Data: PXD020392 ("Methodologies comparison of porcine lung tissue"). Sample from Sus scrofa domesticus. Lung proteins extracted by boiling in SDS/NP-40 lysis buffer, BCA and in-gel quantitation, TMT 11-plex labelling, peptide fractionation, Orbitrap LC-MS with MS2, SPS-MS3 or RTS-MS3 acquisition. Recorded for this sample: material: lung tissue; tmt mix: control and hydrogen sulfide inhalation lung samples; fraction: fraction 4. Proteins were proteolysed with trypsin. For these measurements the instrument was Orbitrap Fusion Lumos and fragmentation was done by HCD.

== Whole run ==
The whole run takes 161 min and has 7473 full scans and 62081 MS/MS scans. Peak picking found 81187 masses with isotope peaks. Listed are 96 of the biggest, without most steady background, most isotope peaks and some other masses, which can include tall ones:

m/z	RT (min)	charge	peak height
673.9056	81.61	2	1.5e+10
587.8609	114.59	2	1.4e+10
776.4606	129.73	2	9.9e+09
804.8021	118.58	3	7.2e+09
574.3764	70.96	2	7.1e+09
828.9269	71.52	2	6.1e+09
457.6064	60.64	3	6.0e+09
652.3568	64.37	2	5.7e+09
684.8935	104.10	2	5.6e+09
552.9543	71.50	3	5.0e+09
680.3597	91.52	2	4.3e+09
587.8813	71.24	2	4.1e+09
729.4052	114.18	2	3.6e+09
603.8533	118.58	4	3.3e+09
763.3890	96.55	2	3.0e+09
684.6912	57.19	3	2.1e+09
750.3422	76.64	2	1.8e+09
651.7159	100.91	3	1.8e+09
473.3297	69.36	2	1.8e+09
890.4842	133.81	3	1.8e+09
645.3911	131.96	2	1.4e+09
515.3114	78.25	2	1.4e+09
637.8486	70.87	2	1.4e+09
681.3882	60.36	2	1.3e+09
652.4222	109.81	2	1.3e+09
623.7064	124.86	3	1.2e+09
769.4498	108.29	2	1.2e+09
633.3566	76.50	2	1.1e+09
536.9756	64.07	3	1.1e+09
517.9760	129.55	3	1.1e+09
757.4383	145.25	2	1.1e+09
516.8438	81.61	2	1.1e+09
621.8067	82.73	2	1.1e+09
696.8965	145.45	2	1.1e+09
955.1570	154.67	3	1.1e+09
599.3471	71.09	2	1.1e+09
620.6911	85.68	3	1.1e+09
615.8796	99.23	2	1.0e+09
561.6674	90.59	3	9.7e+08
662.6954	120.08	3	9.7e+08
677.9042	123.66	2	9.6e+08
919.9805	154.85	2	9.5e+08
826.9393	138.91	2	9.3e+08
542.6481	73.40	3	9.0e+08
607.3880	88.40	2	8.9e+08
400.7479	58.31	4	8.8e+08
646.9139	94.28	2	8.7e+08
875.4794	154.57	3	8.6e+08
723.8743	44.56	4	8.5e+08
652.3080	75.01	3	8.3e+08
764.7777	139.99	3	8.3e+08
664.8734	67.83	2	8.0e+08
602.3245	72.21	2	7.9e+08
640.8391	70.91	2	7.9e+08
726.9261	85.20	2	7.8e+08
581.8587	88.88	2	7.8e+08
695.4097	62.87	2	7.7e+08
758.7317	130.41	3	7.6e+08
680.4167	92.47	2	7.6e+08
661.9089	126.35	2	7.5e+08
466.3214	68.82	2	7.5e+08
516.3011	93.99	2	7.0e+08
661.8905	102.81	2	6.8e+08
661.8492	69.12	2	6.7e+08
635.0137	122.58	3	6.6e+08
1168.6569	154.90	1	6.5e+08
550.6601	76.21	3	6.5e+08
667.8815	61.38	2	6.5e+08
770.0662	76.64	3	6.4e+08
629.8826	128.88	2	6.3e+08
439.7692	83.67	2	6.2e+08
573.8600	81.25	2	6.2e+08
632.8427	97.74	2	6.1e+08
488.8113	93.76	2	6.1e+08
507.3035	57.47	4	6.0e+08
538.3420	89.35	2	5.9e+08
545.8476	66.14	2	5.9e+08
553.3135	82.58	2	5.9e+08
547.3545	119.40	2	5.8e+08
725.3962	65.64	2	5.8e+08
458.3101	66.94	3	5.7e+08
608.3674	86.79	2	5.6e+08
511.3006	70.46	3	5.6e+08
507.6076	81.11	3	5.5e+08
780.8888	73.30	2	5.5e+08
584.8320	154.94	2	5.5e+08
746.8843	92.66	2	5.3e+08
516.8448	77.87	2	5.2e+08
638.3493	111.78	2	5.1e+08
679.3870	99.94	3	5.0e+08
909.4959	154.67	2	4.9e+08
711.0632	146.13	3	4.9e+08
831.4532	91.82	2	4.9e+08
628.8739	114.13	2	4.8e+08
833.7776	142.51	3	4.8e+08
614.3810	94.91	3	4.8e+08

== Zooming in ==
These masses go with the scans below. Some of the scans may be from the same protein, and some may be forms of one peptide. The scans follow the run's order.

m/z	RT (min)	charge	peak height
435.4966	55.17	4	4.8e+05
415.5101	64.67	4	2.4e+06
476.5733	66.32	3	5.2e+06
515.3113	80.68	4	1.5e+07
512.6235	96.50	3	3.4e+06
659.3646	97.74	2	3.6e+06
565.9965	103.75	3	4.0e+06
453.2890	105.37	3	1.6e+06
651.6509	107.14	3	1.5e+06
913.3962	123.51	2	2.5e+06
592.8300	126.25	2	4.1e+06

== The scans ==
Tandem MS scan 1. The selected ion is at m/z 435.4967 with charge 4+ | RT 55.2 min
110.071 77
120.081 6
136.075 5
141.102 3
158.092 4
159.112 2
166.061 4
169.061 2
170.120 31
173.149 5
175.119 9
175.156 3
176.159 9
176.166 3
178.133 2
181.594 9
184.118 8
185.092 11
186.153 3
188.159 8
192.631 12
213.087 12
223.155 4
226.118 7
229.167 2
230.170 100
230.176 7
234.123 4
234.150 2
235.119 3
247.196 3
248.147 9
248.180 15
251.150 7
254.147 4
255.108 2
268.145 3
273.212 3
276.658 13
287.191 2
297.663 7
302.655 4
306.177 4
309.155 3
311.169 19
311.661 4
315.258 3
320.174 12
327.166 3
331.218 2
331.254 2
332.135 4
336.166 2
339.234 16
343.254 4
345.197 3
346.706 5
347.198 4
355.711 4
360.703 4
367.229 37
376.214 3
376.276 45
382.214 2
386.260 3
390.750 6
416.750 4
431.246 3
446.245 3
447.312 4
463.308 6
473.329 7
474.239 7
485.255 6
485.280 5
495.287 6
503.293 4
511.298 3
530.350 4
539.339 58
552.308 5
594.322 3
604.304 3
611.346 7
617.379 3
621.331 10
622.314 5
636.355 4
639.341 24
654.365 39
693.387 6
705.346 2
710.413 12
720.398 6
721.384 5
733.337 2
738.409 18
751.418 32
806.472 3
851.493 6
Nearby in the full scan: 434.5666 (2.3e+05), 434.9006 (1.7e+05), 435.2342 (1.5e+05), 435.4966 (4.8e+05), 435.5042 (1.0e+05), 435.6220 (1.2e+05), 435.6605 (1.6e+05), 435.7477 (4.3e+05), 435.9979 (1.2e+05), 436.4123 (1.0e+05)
Call: [TMT6plex]-HQGSVLHPDYK[TMT6plex] - near certain, 99%
Protein: GLTSCR protein conserved domain-containing protein (A0A8D1A6J7)
Ions assigned: {"376.276": "y(1)", "539.339": "y(2)", "654.365": "y(3)", "751.418": "y(4)", "376.214": "y(4)²⁺", "367.229": "b(1)", "184.118": "b(1)²⁺", "495.287": "b(2)", "248.147": "b(2)²⁺", "552.308": "b(3)", "276.658": "b(3)²⁺", "639.341": "b(4)", "320.174": "b(4)²⁺", "738.409": "b(5)", "851.493": "b(6)", "636.355": "y(3)-H2O", "268.145": "b(3)-NH3²⁺", "621.331": "b(4)-H2O", "622.314": "b(4)-NH3", "311.169": "b(4)-H2O²⁺", "311.661": "b(4)-NH3²⁺", "720.398": "b(5)-H2O", "721.384": "b(5)-NH3", "360.703": "b(5)-H2O²⁺", "339.234": "a(1)", "611.346": "a(4)", "710.413": "a(5)", "185.092": "internal-PD-CO", "213.087": "internal-PD", "223.155": "internal-LH-CO", "235.119": "internal-HP", "251.150": "internal-LH", "110.071": "imm. H", "136.075": "imm. Y", "230.170": "tag ion"}

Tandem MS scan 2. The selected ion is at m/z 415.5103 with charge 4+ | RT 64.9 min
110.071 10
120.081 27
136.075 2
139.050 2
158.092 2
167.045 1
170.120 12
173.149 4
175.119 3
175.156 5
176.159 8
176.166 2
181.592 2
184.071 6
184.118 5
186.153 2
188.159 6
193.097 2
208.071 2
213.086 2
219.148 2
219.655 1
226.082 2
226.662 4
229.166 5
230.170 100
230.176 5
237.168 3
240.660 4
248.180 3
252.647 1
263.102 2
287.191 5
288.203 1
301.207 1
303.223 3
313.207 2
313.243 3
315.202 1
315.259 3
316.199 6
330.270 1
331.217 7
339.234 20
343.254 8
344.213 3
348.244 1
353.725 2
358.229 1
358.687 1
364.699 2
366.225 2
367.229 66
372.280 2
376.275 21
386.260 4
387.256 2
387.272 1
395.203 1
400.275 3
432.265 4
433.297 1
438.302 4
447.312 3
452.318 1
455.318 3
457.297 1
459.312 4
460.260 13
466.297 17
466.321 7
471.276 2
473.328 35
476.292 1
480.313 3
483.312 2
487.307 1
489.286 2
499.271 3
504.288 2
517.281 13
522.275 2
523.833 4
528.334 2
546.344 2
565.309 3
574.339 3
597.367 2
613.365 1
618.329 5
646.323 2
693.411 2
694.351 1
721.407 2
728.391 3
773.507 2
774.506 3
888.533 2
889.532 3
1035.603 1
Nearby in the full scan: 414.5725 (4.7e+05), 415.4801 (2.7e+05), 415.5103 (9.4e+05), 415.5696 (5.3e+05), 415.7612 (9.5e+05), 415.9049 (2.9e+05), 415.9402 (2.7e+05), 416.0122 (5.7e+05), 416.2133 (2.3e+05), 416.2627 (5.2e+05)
Call: [TMT6plex]-HVFDTK[TMT6plex]PK[TMT6plex] - near certain, 99%
Protein: Nucleolar GTP-binding protein 1 (GTPBP4, A0A0B8RTM8)
Ions assigned: {"376.275": "y(1)", "473.328": "y(2)", "237.168": "y(2)²⁺", "466.321": "y(4)²⁺", "523.833": "y(5)²⁺", "597.367": "y(6)²⁺", "367.229": "b(1)", "184.118": "b(1)²⁺", "466.297": "b(2)", "613.365": "b(3)", "728.391": "b(4)", "364.699": "b(4)²⁺", "455.318": "y(2)-H2O", "339.234": "a(1)", "438.302": "a(2)", "574.339": "internal-DTK[TMT6plex]", "721.407": "internal-FDTK[TMT6plex]", "110.071": "imm. H", "120.081": "imm. F", "230.170": "tag ion"}

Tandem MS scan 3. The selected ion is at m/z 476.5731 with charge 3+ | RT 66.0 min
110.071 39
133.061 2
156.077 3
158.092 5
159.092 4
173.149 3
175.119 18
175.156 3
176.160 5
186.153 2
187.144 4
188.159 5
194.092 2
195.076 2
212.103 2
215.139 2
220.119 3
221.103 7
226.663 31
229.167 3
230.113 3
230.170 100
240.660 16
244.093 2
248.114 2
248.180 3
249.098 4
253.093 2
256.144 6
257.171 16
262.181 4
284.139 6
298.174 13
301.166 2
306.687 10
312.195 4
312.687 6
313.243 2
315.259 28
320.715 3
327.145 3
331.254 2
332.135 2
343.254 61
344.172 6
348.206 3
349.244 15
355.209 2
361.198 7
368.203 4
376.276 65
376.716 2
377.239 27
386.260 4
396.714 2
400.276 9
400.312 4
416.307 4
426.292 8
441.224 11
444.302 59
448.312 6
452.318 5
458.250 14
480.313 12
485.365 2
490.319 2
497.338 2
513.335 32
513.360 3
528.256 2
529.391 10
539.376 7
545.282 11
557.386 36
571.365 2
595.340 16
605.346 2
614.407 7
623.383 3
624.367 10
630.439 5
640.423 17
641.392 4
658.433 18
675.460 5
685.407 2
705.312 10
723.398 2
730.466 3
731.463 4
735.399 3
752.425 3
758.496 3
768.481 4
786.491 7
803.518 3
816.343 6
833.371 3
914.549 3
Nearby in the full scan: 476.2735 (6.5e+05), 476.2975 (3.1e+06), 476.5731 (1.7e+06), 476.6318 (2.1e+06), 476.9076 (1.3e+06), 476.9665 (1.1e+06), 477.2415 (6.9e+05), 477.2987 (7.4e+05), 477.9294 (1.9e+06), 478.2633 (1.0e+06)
Call: [TMT6plex]-LHDQC[Carbamidomethyl]SPWR - near certain, 99%
Protein: Folate receptor 3 (gamma) (FOLR1, A0A8D1AUS2)
Ions assigned: {"175.119": "y(1)", "361.198": "y(2)", "458.250": "y(3)", "545.282": "y(4)", "705.312": "y(5)", "833.371": "y(6)", "343.254": "b(1)", "480.313": "b(2)", "240.660": "b(2)²⁺", "595.340": "b(3)", "298.174": "b(3)²⁺", "723.398": "b(4)", "158.092": "y(1)-NH3", "344.172": "y(2)-NH3", "441.224": "y(3)-NH3", "528.256": "y(4)-NH3", "816.343": "y(6)-NH3", "315.259": "a(1)", "452.318": "a(2)", "110.071": "imm. H", "159.092": "imm. W", "230.170": "tag ion"}
Likely interfering peptide: [TMT6plex]-ITLTQQHK[TMT6plex]/3 at m/z 476.30, with y(1) 376.276, b(2) 444.302, y(2) 513.335, b(3) 557.386, y(3) 641.392, b(4) 658.433, b(5) 786.491, b(6) 914.549

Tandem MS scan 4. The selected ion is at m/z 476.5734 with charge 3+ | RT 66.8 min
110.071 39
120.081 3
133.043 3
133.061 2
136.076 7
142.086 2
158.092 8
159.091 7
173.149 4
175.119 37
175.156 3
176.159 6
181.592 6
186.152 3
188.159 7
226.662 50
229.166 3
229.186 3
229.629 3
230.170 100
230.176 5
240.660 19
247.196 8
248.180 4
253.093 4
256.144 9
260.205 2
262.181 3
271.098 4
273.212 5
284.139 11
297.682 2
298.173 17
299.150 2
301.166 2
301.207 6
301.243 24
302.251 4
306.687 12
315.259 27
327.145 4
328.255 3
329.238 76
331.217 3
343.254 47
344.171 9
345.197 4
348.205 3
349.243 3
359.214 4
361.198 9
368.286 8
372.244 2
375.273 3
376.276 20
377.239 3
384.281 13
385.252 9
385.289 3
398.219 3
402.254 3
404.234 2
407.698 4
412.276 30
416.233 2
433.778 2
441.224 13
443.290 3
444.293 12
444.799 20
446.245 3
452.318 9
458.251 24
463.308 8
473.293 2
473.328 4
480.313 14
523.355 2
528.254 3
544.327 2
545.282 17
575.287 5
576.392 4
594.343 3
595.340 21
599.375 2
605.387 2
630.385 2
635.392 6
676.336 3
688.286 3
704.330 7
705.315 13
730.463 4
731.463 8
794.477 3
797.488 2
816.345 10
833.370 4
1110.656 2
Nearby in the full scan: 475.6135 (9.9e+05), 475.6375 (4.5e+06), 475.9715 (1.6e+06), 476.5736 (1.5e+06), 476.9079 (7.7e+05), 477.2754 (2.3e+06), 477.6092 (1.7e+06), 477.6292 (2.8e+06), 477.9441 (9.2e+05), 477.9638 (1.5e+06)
The same precursor as scan 3. Recurring here: that scan's b(3), b(3)²⁺, y(1), y(2), y(3), y(4), y(5) and y(6).
Call: [TMT6plex]-LHDQC[Carbamidomethyl]SPWR - near certain, 99%
Protein: Folate receptor 3 (gamma) (FOLR1, A0A8D1AUS2)
Ions assigned: {"175.119": "y(1)", "361.198": "y(2)", "458.251": "y(3)", "229.629": "y(3)²⁺", "545.282": "y(4)", "705.315": "y(5)", "833.370": "y(6)", "343.254": "b(1)", "480.313": "b(2)", "240.660": "b(2)²⁺", "595.340": "b(3)", "298.173": "b(3)²⁺", "158.092": "y(1)-NH3", "344.171": "y(2)-NH3", "441.224": "y(3)-NH3", "528.254": "y(4)-NH3", "688.286": "y(5)-NH3", "816.345": "y(6)-NH3", "315.259": "a(1)", "452.318": "a(2)", "110.071": "imm. H", "133.043": "imm. C(cam)", "159.091": "imm. W", "230.170": "tag ion"}

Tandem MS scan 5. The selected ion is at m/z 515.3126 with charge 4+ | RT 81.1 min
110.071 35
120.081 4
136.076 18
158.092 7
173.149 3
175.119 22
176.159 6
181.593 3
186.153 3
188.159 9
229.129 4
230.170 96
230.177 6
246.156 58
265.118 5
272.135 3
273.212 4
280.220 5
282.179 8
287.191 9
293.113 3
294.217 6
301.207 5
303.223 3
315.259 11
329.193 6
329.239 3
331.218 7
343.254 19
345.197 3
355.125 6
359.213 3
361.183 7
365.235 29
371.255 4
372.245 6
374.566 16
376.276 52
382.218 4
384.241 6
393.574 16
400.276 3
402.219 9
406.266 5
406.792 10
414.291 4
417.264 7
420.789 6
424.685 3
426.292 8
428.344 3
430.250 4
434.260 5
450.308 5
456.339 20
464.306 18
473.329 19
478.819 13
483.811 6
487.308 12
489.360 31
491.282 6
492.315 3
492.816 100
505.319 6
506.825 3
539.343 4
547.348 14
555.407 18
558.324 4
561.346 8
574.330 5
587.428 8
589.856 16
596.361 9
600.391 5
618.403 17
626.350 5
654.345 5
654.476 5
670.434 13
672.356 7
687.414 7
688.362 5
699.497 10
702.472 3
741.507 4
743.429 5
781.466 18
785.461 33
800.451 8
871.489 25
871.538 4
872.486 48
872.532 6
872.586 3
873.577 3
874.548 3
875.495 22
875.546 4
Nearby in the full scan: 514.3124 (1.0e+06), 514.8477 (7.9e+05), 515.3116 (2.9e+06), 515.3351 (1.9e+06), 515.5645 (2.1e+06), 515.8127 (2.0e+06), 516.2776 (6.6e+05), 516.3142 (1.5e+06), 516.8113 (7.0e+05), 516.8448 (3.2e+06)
Call: [TMT6plex]-K[TMT6plex]PGVSGHGVYELK[TMT6plex] - near certain, 99%
Protein: E3 ubiquitin-protein ligase (UBR1, A0A8D1QW40)
Ions assigned: {"376.276": "y(1)", "489.360": "y(2)", "618.403": "y(3)", "781.466": "y(4)", "587.428": "b(1)", "294.217": "b(1)²⁺", "741.507": "b(3)", "371.255": "b(3)²⁺", "420.789": "b(4)²⁺", "464.306": "b(5)²⁺", "492.816": "b(6)²⁺", "561.346": "b(7)²⁺", "374.566": "b(7)³⁺", "589.856": "b(8)²⁺", "393.574": "b(8)³⁺", "600.391": "y(3)-H2O", "483.811": "b(6)-H2O²⁺", "110.071": "imm. H", "136.076": "imm. Y", "230.170": "tag ion"}
Likely interfering peptide: [TMT6plex]-LLVDDAR/2 at m/z 515.81, with y(1) 175.119, y(2) 246.156, y(3) 361.183, b(2) 456.339, b(3) 555.407, b(4) 670.434, y(6) 688.362, b(5) 785.461

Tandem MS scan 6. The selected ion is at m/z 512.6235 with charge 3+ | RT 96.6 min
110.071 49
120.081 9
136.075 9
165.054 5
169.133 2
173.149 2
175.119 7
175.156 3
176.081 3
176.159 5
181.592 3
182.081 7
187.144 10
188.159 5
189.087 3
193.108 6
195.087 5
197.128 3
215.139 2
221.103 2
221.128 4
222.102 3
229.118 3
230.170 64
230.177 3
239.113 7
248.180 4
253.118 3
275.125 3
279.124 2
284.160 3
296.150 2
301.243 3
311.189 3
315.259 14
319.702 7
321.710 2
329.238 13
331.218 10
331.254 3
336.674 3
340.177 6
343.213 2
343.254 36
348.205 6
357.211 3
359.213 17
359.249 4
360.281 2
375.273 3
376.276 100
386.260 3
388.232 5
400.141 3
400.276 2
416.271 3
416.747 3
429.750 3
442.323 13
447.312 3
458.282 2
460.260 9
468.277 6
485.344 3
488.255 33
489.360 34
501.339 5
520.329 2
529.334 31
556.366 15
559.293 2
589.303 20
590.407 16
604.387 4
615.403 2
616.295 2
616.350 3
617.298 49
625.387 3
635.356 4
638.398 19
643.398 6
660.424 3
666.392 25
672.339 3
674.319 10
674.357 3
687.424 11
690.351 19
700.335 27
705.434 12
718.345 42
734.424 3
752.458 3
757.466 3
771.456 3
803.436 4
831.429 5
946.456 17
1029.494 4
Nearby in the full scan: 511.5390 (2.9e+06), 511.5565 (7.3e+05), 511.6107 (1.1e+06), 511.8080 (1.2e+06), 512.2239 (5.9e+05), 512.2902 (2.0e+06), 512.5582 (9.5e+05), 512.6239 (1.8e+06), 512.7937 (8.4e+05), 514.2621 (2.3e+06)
Call: [TMT6plex]-EEETLDTIK[TMT6plex] - near certain, 99%
Protein: RNA helicase (DDX19B, A0A8D1DFS2)
Ions assigned: {"376.276": "y(1)", "489.360": "y(2)", "590.407": "y(3)", "705.434": "y(4)", "359.213": "b(1)", "488.255": "b(2)", "617.298": "b(3)", "718.345": "b(4)", "831.429": "b(5)", "946.456": "b(6)", "359.249": "y(1)-NH3", "687.424": "y(4)-H2O", "700.335": "b(4)-H2O", "1029.494": "b(7)-H2O", "331.218": "a(1)", "460.260": "a(2)", "589.303": "a(3)", "690.351": "a(4)", "803.436": "a(5)", "187.144": "internal-TL-CO", "197.128": "internal-TL-H2O", "215.139": "internal-TL", "229.118": "internal-LD", "230.170": "tag ion"}

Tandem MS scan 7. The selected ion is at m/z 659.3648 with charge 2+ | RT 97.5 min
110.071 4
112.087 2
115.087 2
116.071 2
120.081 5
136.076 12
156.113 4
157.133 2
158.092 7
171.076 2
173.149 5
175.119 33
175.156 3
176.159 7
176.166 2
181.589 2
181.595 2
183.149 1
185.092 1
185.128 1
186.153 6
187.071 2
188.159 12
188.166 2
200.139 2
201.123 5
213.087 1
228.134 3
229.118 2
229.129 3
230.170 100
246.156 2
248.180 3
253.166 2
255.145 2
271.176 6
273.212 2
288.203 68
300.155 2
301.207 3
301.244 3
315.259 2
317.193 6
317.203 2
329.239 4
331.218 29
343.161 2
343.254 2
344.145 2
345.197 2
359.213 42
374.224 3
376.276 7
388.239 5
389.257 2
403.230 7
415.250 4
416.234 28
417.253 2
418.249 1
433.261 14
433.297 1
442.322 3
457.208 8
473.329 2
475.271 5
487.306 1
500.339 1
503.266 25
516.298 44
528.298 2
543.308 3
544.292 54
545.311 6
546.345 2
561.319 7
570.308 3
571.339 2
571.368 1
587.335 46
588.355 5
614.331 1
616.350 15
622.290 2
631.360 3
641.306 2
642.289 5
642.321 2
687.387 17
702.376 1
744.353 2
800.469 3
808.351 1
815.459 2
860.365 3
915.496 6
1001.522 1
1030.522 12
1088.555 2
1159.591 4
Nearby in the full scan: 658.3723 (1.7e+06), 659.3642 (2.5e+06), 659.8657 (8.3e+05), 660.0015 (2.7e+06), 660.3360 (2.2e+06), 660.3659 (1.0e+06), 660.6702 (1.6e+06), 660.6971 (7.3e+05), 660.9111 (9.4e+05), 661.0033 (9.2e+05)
Call: [TMT6plex]-SGEIAIDDIR - near certain, 99%
Protein: Neuropilin (NRP2, A0A4X1V186)
Ions assigned: {"175.119": "y(1)", "288.203": "y(2)", "403.230": "y(3)", "702.376": "y(6)", "815.459": "y(7)", "1001.522": "y(9)", "317.203": "b(1)", "374.224": "b(2)", "503.266": "b(3)", "616.350": "b(4)", "687.387": "b(5)", "800.469": "b(6)", "915.496": "b(7)", "1030.522": "b(8)", "158.092": "y(1)-NH3", "271.176": "y(2)-NH3", "475.271": "a(3)", "588.355": "a(4)", "300.155": "internal-GEI", "344.145": "internal-IDD", "112.087": "imm. R-NH3", "230.170": "tag ion"}

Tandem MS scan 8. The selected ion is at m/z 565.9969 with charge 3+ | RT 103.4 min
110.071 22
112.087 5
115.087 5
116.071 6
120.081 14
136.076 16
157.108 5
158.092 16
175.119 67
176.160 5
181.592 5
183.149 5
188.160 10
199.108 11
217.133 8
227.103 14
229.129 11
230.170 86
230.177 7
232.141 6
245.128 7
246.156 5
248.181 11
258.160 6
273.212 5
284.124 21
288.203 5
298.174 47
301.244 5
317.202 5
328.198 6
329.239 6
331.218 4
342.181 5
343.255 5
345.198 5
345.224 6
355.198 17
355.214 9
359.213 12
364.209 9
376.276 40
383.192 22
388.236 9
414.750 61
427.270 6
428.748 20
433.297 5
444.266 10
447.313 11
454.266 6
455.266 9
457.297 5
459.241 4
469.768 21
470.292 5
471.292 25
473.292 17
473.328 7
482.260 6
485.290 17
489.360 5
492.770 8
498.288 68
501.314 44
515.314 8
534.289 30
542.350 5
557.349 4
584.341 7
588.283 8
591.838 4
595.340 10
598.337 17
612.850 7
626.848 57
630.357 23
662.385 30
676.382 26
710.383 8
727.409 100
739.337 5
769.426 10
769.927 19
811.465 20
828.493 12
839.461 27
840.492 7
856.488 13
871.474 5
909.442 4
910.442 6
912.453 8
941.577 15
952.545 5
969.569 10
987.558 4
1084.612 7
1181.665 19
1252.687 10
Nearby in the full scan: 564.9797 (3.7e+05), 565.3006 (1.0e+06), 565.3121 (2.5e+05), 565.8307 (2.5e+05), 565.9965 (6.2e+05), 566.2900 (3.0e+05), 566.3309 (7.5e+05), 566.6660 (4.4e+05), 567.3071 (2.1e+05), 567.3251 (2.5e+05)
Call: [TMT6plex]-ERPPFIPEGVVAR - near certain, 99%
Protein: Nucleolar GTP-binding protein 1 (GTPBP4, A0A0B8RTM8)
Ions assigned: {"175.119": "y(1)", "246.156": "y(2)", "345.224": "y(3)", "501.314": "y(5)", "630.357": "y(6)", "727.409": "y(7)", "364.209": "y(7)²⁺", "840.492": "y(8)", "987.558": "y(9)", "1084.612": "y(10)", "1181.665": "y(11)", "359.213": "b(1)", "515.314": "b(2)", "258.160": "b(2)²⁺", "355.214": "b(4)²⁺", "856.488": "b(5)", "428.748": "b(5)²⁺", "969.569": "b(6)", "485.290": "b(6)²⁺", "598.337": "b(8)²⁺", "1252.687": "b(9)", "626.848": "b(9)²⁺", "676.382": "b(10)²⁺", "157.108": "y(1)-H2O", "158.092": "y(1)-NH3", "229.129": "y(2)-NH3", "328.198": "y(3)-NH3", "427.270": "y(4)-NH3", "710.383": "y(7)-NH3", "498.288": "b(2)-NH3", "595.340": "b(3)-NH3", "298.174": "b(3)-NH3²⁺", "839.461": "b(5)-NH3", "952.545": "b(6)-NH3", "331.218": "a(1)", "828.493": "a(5)", "941.577": "a(6)", "199.108": "internal-PE-CO", "217.133": "internal-PF-CO", "227.103": "internal-PE", "245.128": "internal-PF", "284.124": "internal-PEG", "342.181": "internal-PPF", "383.192": "internal-PEGV", "455.266": "internal-PPFI", "482.260": "internal-PEGVV", "112.087": "imm. R-NH3", "120.081": "imm. F", "230.170": "tag ion"}

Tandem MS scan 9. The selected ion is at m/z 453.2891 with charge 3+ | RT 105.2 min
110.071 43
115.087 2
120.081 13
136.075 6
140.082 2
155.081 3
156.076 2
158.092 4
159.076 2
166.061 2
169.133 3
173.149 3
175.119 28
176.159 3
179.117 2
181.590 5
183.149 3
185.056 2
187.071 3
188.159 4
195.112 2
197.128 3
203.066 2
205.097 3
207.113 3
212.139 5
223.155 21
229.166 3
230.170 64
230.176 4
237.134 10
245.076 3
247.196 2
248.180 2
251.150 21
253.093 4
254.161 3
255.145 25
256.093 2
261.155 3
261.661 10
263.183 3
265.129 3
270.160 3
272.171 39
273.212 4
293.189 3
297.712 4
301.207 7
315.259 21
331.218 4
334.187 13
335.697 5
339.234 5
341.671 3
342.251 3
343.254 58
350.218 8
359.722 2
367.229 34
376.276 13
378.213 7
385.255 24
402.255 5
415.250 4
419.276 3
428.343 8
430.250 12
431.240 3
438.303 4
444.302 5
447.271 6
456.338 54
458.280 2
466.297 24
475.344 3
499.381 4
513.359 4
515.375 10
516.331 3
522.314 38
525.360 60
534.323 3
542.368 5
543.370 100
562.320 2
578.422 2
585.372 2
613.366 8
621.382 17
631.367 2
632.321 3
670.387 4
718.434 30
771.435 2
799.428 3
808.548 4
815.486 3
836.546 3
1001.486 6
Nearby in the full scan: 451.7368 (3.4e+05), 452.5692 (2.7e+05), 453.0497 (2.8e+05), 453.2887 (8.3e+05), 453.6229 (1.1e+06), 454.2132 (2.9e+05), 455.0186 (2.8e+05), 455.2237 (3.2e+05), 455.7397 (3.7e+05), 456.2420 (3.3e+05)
Call: [TMT6plex]-LISPPVHLPR - near certain, 99%
Protein: Neuropilin (NRP2, A0A4X1V186)
Ions assigned: {"175.119": "y(1)", "272.171": "y(2)", "385.255": "y(3)", "522.314": "y(4)", "261.661": "y(4)²⁺", "621.382": "y(5)", "718.434": "y(6)", "359.722": "y(6)²⁺", "815.486": "y(7)", "343.254": "b(1)", "456.338": "b(2)", "543.370": "b(3)", "836.546": "b(6)", "158.092": "y(1)-NH3", "254.161": "y(2)-H2O", "255.145": "y(2)-NH3", "525.360": "b(3)-H2O", "315.259": "a(1)", "428.343": "a(2)", "515.375": "a(3)", "808.548": "a(6)", "169.133": "internal-PV-CO", "195.112": "internal-PP", "197.128": "internal-PV", "223.155": "internal-HL-CO", "237.134": "internal-VH", "251.150": "internal-HL", "334.187": "internal-PVH", "350.218": "internal-VHL", "431.240": "internal-PPVH", "447.271": "internal-PVHL", "110.071": "imm. H", "230.170": "tag ion"}

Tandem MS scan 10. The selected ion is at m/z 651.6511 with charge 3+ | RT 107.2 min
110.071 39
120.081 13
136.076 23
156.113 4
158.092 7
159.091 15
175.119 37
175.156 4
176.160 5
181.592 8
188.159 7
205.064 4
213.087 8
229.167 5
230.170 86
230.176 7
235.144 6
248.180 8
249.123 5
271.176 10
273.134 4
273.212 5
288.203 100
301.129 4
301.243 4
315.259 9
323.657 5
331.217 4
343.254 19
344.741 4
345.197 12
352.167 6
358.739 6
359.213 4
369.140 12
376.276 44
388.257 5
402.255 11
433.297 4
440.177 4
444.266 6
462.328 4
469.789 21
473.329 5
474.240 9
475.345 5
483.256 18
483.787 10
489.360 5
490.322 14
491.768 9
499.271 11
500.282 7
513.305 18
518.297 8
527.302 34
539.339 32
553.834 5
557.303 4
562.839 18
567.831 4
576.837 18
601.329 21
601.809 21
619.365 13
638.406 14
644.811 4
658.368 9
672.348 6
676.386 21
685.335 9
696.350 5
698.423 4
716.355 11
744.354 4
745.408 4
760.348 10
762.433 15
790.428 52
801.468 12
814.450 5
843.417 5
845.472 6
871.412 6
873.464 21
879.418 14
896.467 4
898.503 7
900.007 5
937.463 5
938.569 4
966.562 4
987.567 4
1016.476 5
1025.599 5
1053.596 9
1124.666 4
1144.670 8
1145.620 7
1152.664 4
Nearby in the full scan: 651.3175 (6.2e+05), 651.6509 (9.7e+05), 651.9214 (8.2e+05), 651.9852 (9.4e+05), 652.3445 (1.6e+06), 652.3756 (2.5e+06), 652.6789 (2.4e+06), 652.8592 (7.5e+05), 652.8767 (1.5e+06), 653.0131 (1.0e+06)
Call: [TMT6plex]-LFEGNM[Oxidation]HYDTPDIR - near certain, 99%
Protein: Neuropilin (NRP2, A0A4X1V186)
Ions assigned: {"175.119": "y(1)", "288.203": "y(2)", "500.282": "y(4)", "601.329": "y(5)", "716.355": "y(6)", "879.418": "y(7)", "1016.476": "y(8)", "343.254": "b(1)", "490.322": "b(2)", "619.365": "b(3)", "676.386": "b(4)", "790.428": "b(5)", "937.463": "b(6)", "158.092": "y(1)-NH3", "271.176": "y(2)-NH3", "483.256": "y(4)-NH3", "873.464": "b(6)-CH4SO", "315.259": "a(1)", "462.328": "a(2)", "762.433": "a(5)", "110.071": "imm. H", "120.081": "imm. F", "136.076": "imm. Y", "230.170": "tag ion"}
Likely interfering peptide: [TMT6plex]-K[TMT6plex]ESYSVYVYK[TMT6plex]/3 at m/z 651.71, with y(1) 376.276, y(2) 539.339, y(3) 638.406, y(4) 801.468, b(4) 966.562, y(6) 987.567, b(5) 1053.596, b(6) 1152.664

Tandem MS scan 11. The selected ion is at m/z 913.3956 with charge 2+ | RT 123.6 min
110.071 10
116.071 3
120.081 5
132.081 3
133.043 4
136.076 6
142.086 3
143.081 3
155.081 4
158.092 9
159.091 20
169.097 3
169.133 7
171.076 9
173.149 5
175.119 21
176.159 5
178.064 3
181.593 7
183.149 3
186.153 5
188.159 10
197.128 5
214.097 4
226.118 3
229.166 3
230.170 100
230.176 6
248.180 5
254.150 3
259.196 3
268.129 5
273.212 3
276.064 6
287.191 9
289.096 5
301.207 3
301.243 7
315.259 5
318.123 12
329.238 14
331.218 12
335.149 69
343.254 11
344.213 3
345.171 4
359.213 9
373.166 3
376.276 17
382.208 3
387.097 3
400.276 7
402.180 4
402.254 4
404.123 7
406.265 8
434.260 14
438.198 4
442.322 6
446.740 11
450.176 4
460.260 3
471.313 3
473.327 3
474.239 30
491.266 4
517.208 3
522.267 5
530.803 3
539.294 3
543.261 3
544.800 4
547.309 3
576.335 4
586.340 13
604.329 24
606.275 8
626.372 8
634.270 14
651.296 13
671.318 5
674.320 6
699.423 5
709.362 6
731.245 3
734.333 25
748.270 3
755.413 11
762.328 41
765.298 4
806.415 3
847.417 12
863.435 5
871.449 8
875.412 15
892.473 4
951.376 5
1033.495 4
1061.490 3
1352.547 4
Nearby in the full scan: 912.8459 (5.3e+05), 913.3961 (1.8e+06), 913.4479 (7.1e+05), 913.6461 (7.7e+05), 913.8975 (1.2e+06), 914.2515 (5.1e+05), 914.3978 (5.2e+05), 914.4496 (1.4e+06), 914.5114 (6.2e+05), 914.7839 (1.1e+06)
Call: [TMT6plex]-EDC[Carbamidomethyl]QIWWEDC[Carbamidomethyl]R - near certain, 99%
Protein: Folate receptor 3 (gamma) (FOLR1, A0A8D1AUS2)
Ions assigned: {"175.119": "y(1)", "335.149": "y(2)", "450.176": "y(3)", "765.298": "y(5)", "951.376": "y(6)", "1352.547": "y(9)", "359.213": "b(1)", "474.239": "b(2)", "634.270": "b(3)", "762.328": "b(4)", "875.412": "b(5)", "1061.490": "b(6)", "158.092": "y(1)-NH3", "318.123": "y(2)-NH3", "748.270": "y(5)-NH3", "331.218": "a(1)", "606.275": "a(3)", "734.333": "a(4)", "847.417": "a(5)", "1033.495": "a(6)", "402.180": "internal-C[Carbamidomethyl]QI", "404.123": "internal-DC[Carbamidomethyl]Q", "517.208": "internal-DC[Carbamidomethyl]QI", "133.043": "imm. C(cam)", "159.091": "imm. W", "230.170": "tag ion"}

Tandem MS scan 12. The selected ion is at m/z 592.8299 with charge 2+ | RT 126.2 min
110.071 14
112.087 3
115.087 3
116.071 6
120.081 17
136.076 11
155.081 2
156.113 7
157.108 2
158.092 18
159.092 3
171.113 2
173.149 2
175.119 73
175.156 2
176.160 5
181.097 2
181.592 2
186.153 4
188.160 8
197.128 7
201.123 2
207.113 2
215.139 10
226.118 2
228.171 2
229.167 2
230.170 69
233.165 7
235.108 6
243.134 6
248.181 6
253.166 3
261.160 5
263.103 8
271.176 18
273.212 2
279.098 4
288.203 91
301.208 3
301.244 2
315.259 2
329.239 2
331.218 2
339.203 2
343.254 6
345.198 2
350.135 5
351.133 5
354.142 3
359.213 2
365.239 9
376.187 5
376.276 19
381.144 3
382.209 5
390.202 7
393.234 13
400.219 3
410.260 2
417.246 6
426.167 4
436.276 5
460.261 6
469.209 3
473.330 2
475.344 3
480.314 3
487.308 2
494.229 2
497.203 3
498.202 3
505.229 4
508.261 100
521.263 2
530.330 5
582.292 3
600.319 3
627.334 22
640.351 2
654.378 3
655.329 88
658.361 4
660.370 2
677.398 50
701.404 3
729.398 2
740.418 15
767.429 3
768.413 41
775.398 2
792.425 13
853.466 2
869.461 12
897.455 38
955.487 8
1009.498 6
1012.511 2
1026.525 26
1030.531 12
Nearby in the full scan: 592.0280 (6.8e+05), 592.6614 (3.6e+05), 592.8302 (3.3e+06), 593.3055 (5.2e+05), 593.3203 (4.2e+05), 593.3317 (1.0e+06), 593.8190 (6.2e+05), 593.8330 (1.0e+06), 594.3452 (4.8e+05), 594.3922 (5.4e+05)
Call: [TMT6plex]-YDFIEIR - near certain, 99%
Protein: Neuropilin (NRP2, A0A4X1V186)
Ions assigned: {"175.119": "y(1)", "288.203": "y(2)", "417.246": "y(3)", "530.330": "y(4)", "677.398": "y(5)", "339.203": "y(5)²⁺", "792.425": "y(6)", "393.234": "b(1)", "508.261": "b(2)", "655.329": "b(3)", "768.413": "b(4)", "897.455": "b(5)", "157.108": "y(1)-H2O", "158.092": "y(1)-NH3", "271.176": "y(2)-NH3", "400.219": "y(3)-NH3", "660.370": "y(5)-NH3", "775.398": "y(6)-NH3", "365.239": "a(1)", "627.334": "a(3)", "740.418": "a(4)", "869.461": "a(5)", "215.139": "internal-IE-CO", "233.165": "internal-FI-CO", "235.108": "internal-DF-CO", "243.134": "internal-IE", "261.160": "internal-FI", "263.103": "internal-DF", "376.187": "internal-DFI", "390.202": "internal-FIE", "505.229": "internal-DFIE", "112.087": "imm. R-NH3", "120.081": "imm. F", "136.076": "imm. Y", "230.170": "tag ion"}

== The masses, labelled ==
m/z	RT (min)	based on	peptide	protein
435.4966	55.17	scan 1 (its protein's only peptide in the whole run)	[TMT6plex]-HQGSVLHPDYK[TMT6plex]	GLTSCR protein conserved domain-containing protein (A0A8D1A6J7) (rests on one peptide)
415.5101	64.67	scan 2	[TMT6plex]-HVFDTK[TMT6plex]PK[TMT6plex]	GTPBP4
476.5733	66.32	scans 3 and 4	[TMT6plex]-LHDQC[Carbamidomethyl]SPWR	FOLR1
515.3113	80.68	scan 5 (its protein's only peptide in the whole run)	[TMT6plex]-K[TMT6plex]PGVSGHGVYELK[TMT6plex]	UBR1 (rests on one peptide)
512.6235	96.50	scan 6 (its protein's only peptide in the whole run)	[TMT6plex]-EEETLDTIK[TMT6plex]	DDX19B (rests on one peptide)
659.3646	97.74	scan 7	[TMT6plex]-SGEIAIDDIR	NRP2
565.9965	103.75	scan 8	[TMT6plex]-ERPPFIPEGVVAR	GTPBP4
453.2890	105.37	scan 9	[TMT6plex]-LISPPVHLPR	NRP2
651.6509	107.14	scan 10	[TMT6plex]-LFEGNM[Oxidation]HYDTPDIR	NRP2
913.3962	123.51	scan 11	[TMT6plex]-EDC[Carbamidomethyl]QIWWEDC[Carbamidomethyl]R	FOLR1
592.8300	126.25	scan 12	[TMT6plex]-YDFIEIR	NRP2

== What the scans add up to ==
- Scans 2 and 8: 2 peptides of Nucleolar GTP-binding protein 1 (GTPBP4, A0A0B8RTM8). These scans cover residues 372-384 and 612-619 of its 634 residues.
- Scans 3, 4 and 11: 2 peptides of Folate receptor 3 (gamma) (FOLR1, A0A8D1AUS2). These scans cover residues 140-148 and 224-234 of its 390 residues.
- Scans 7, 9, 10 and 12: 4 peptides of Neuropilin (NRP2, A0A4X1V186). These scans cover residues 85-91, 548-561, 702-711 and 781-790 of its 927 residues.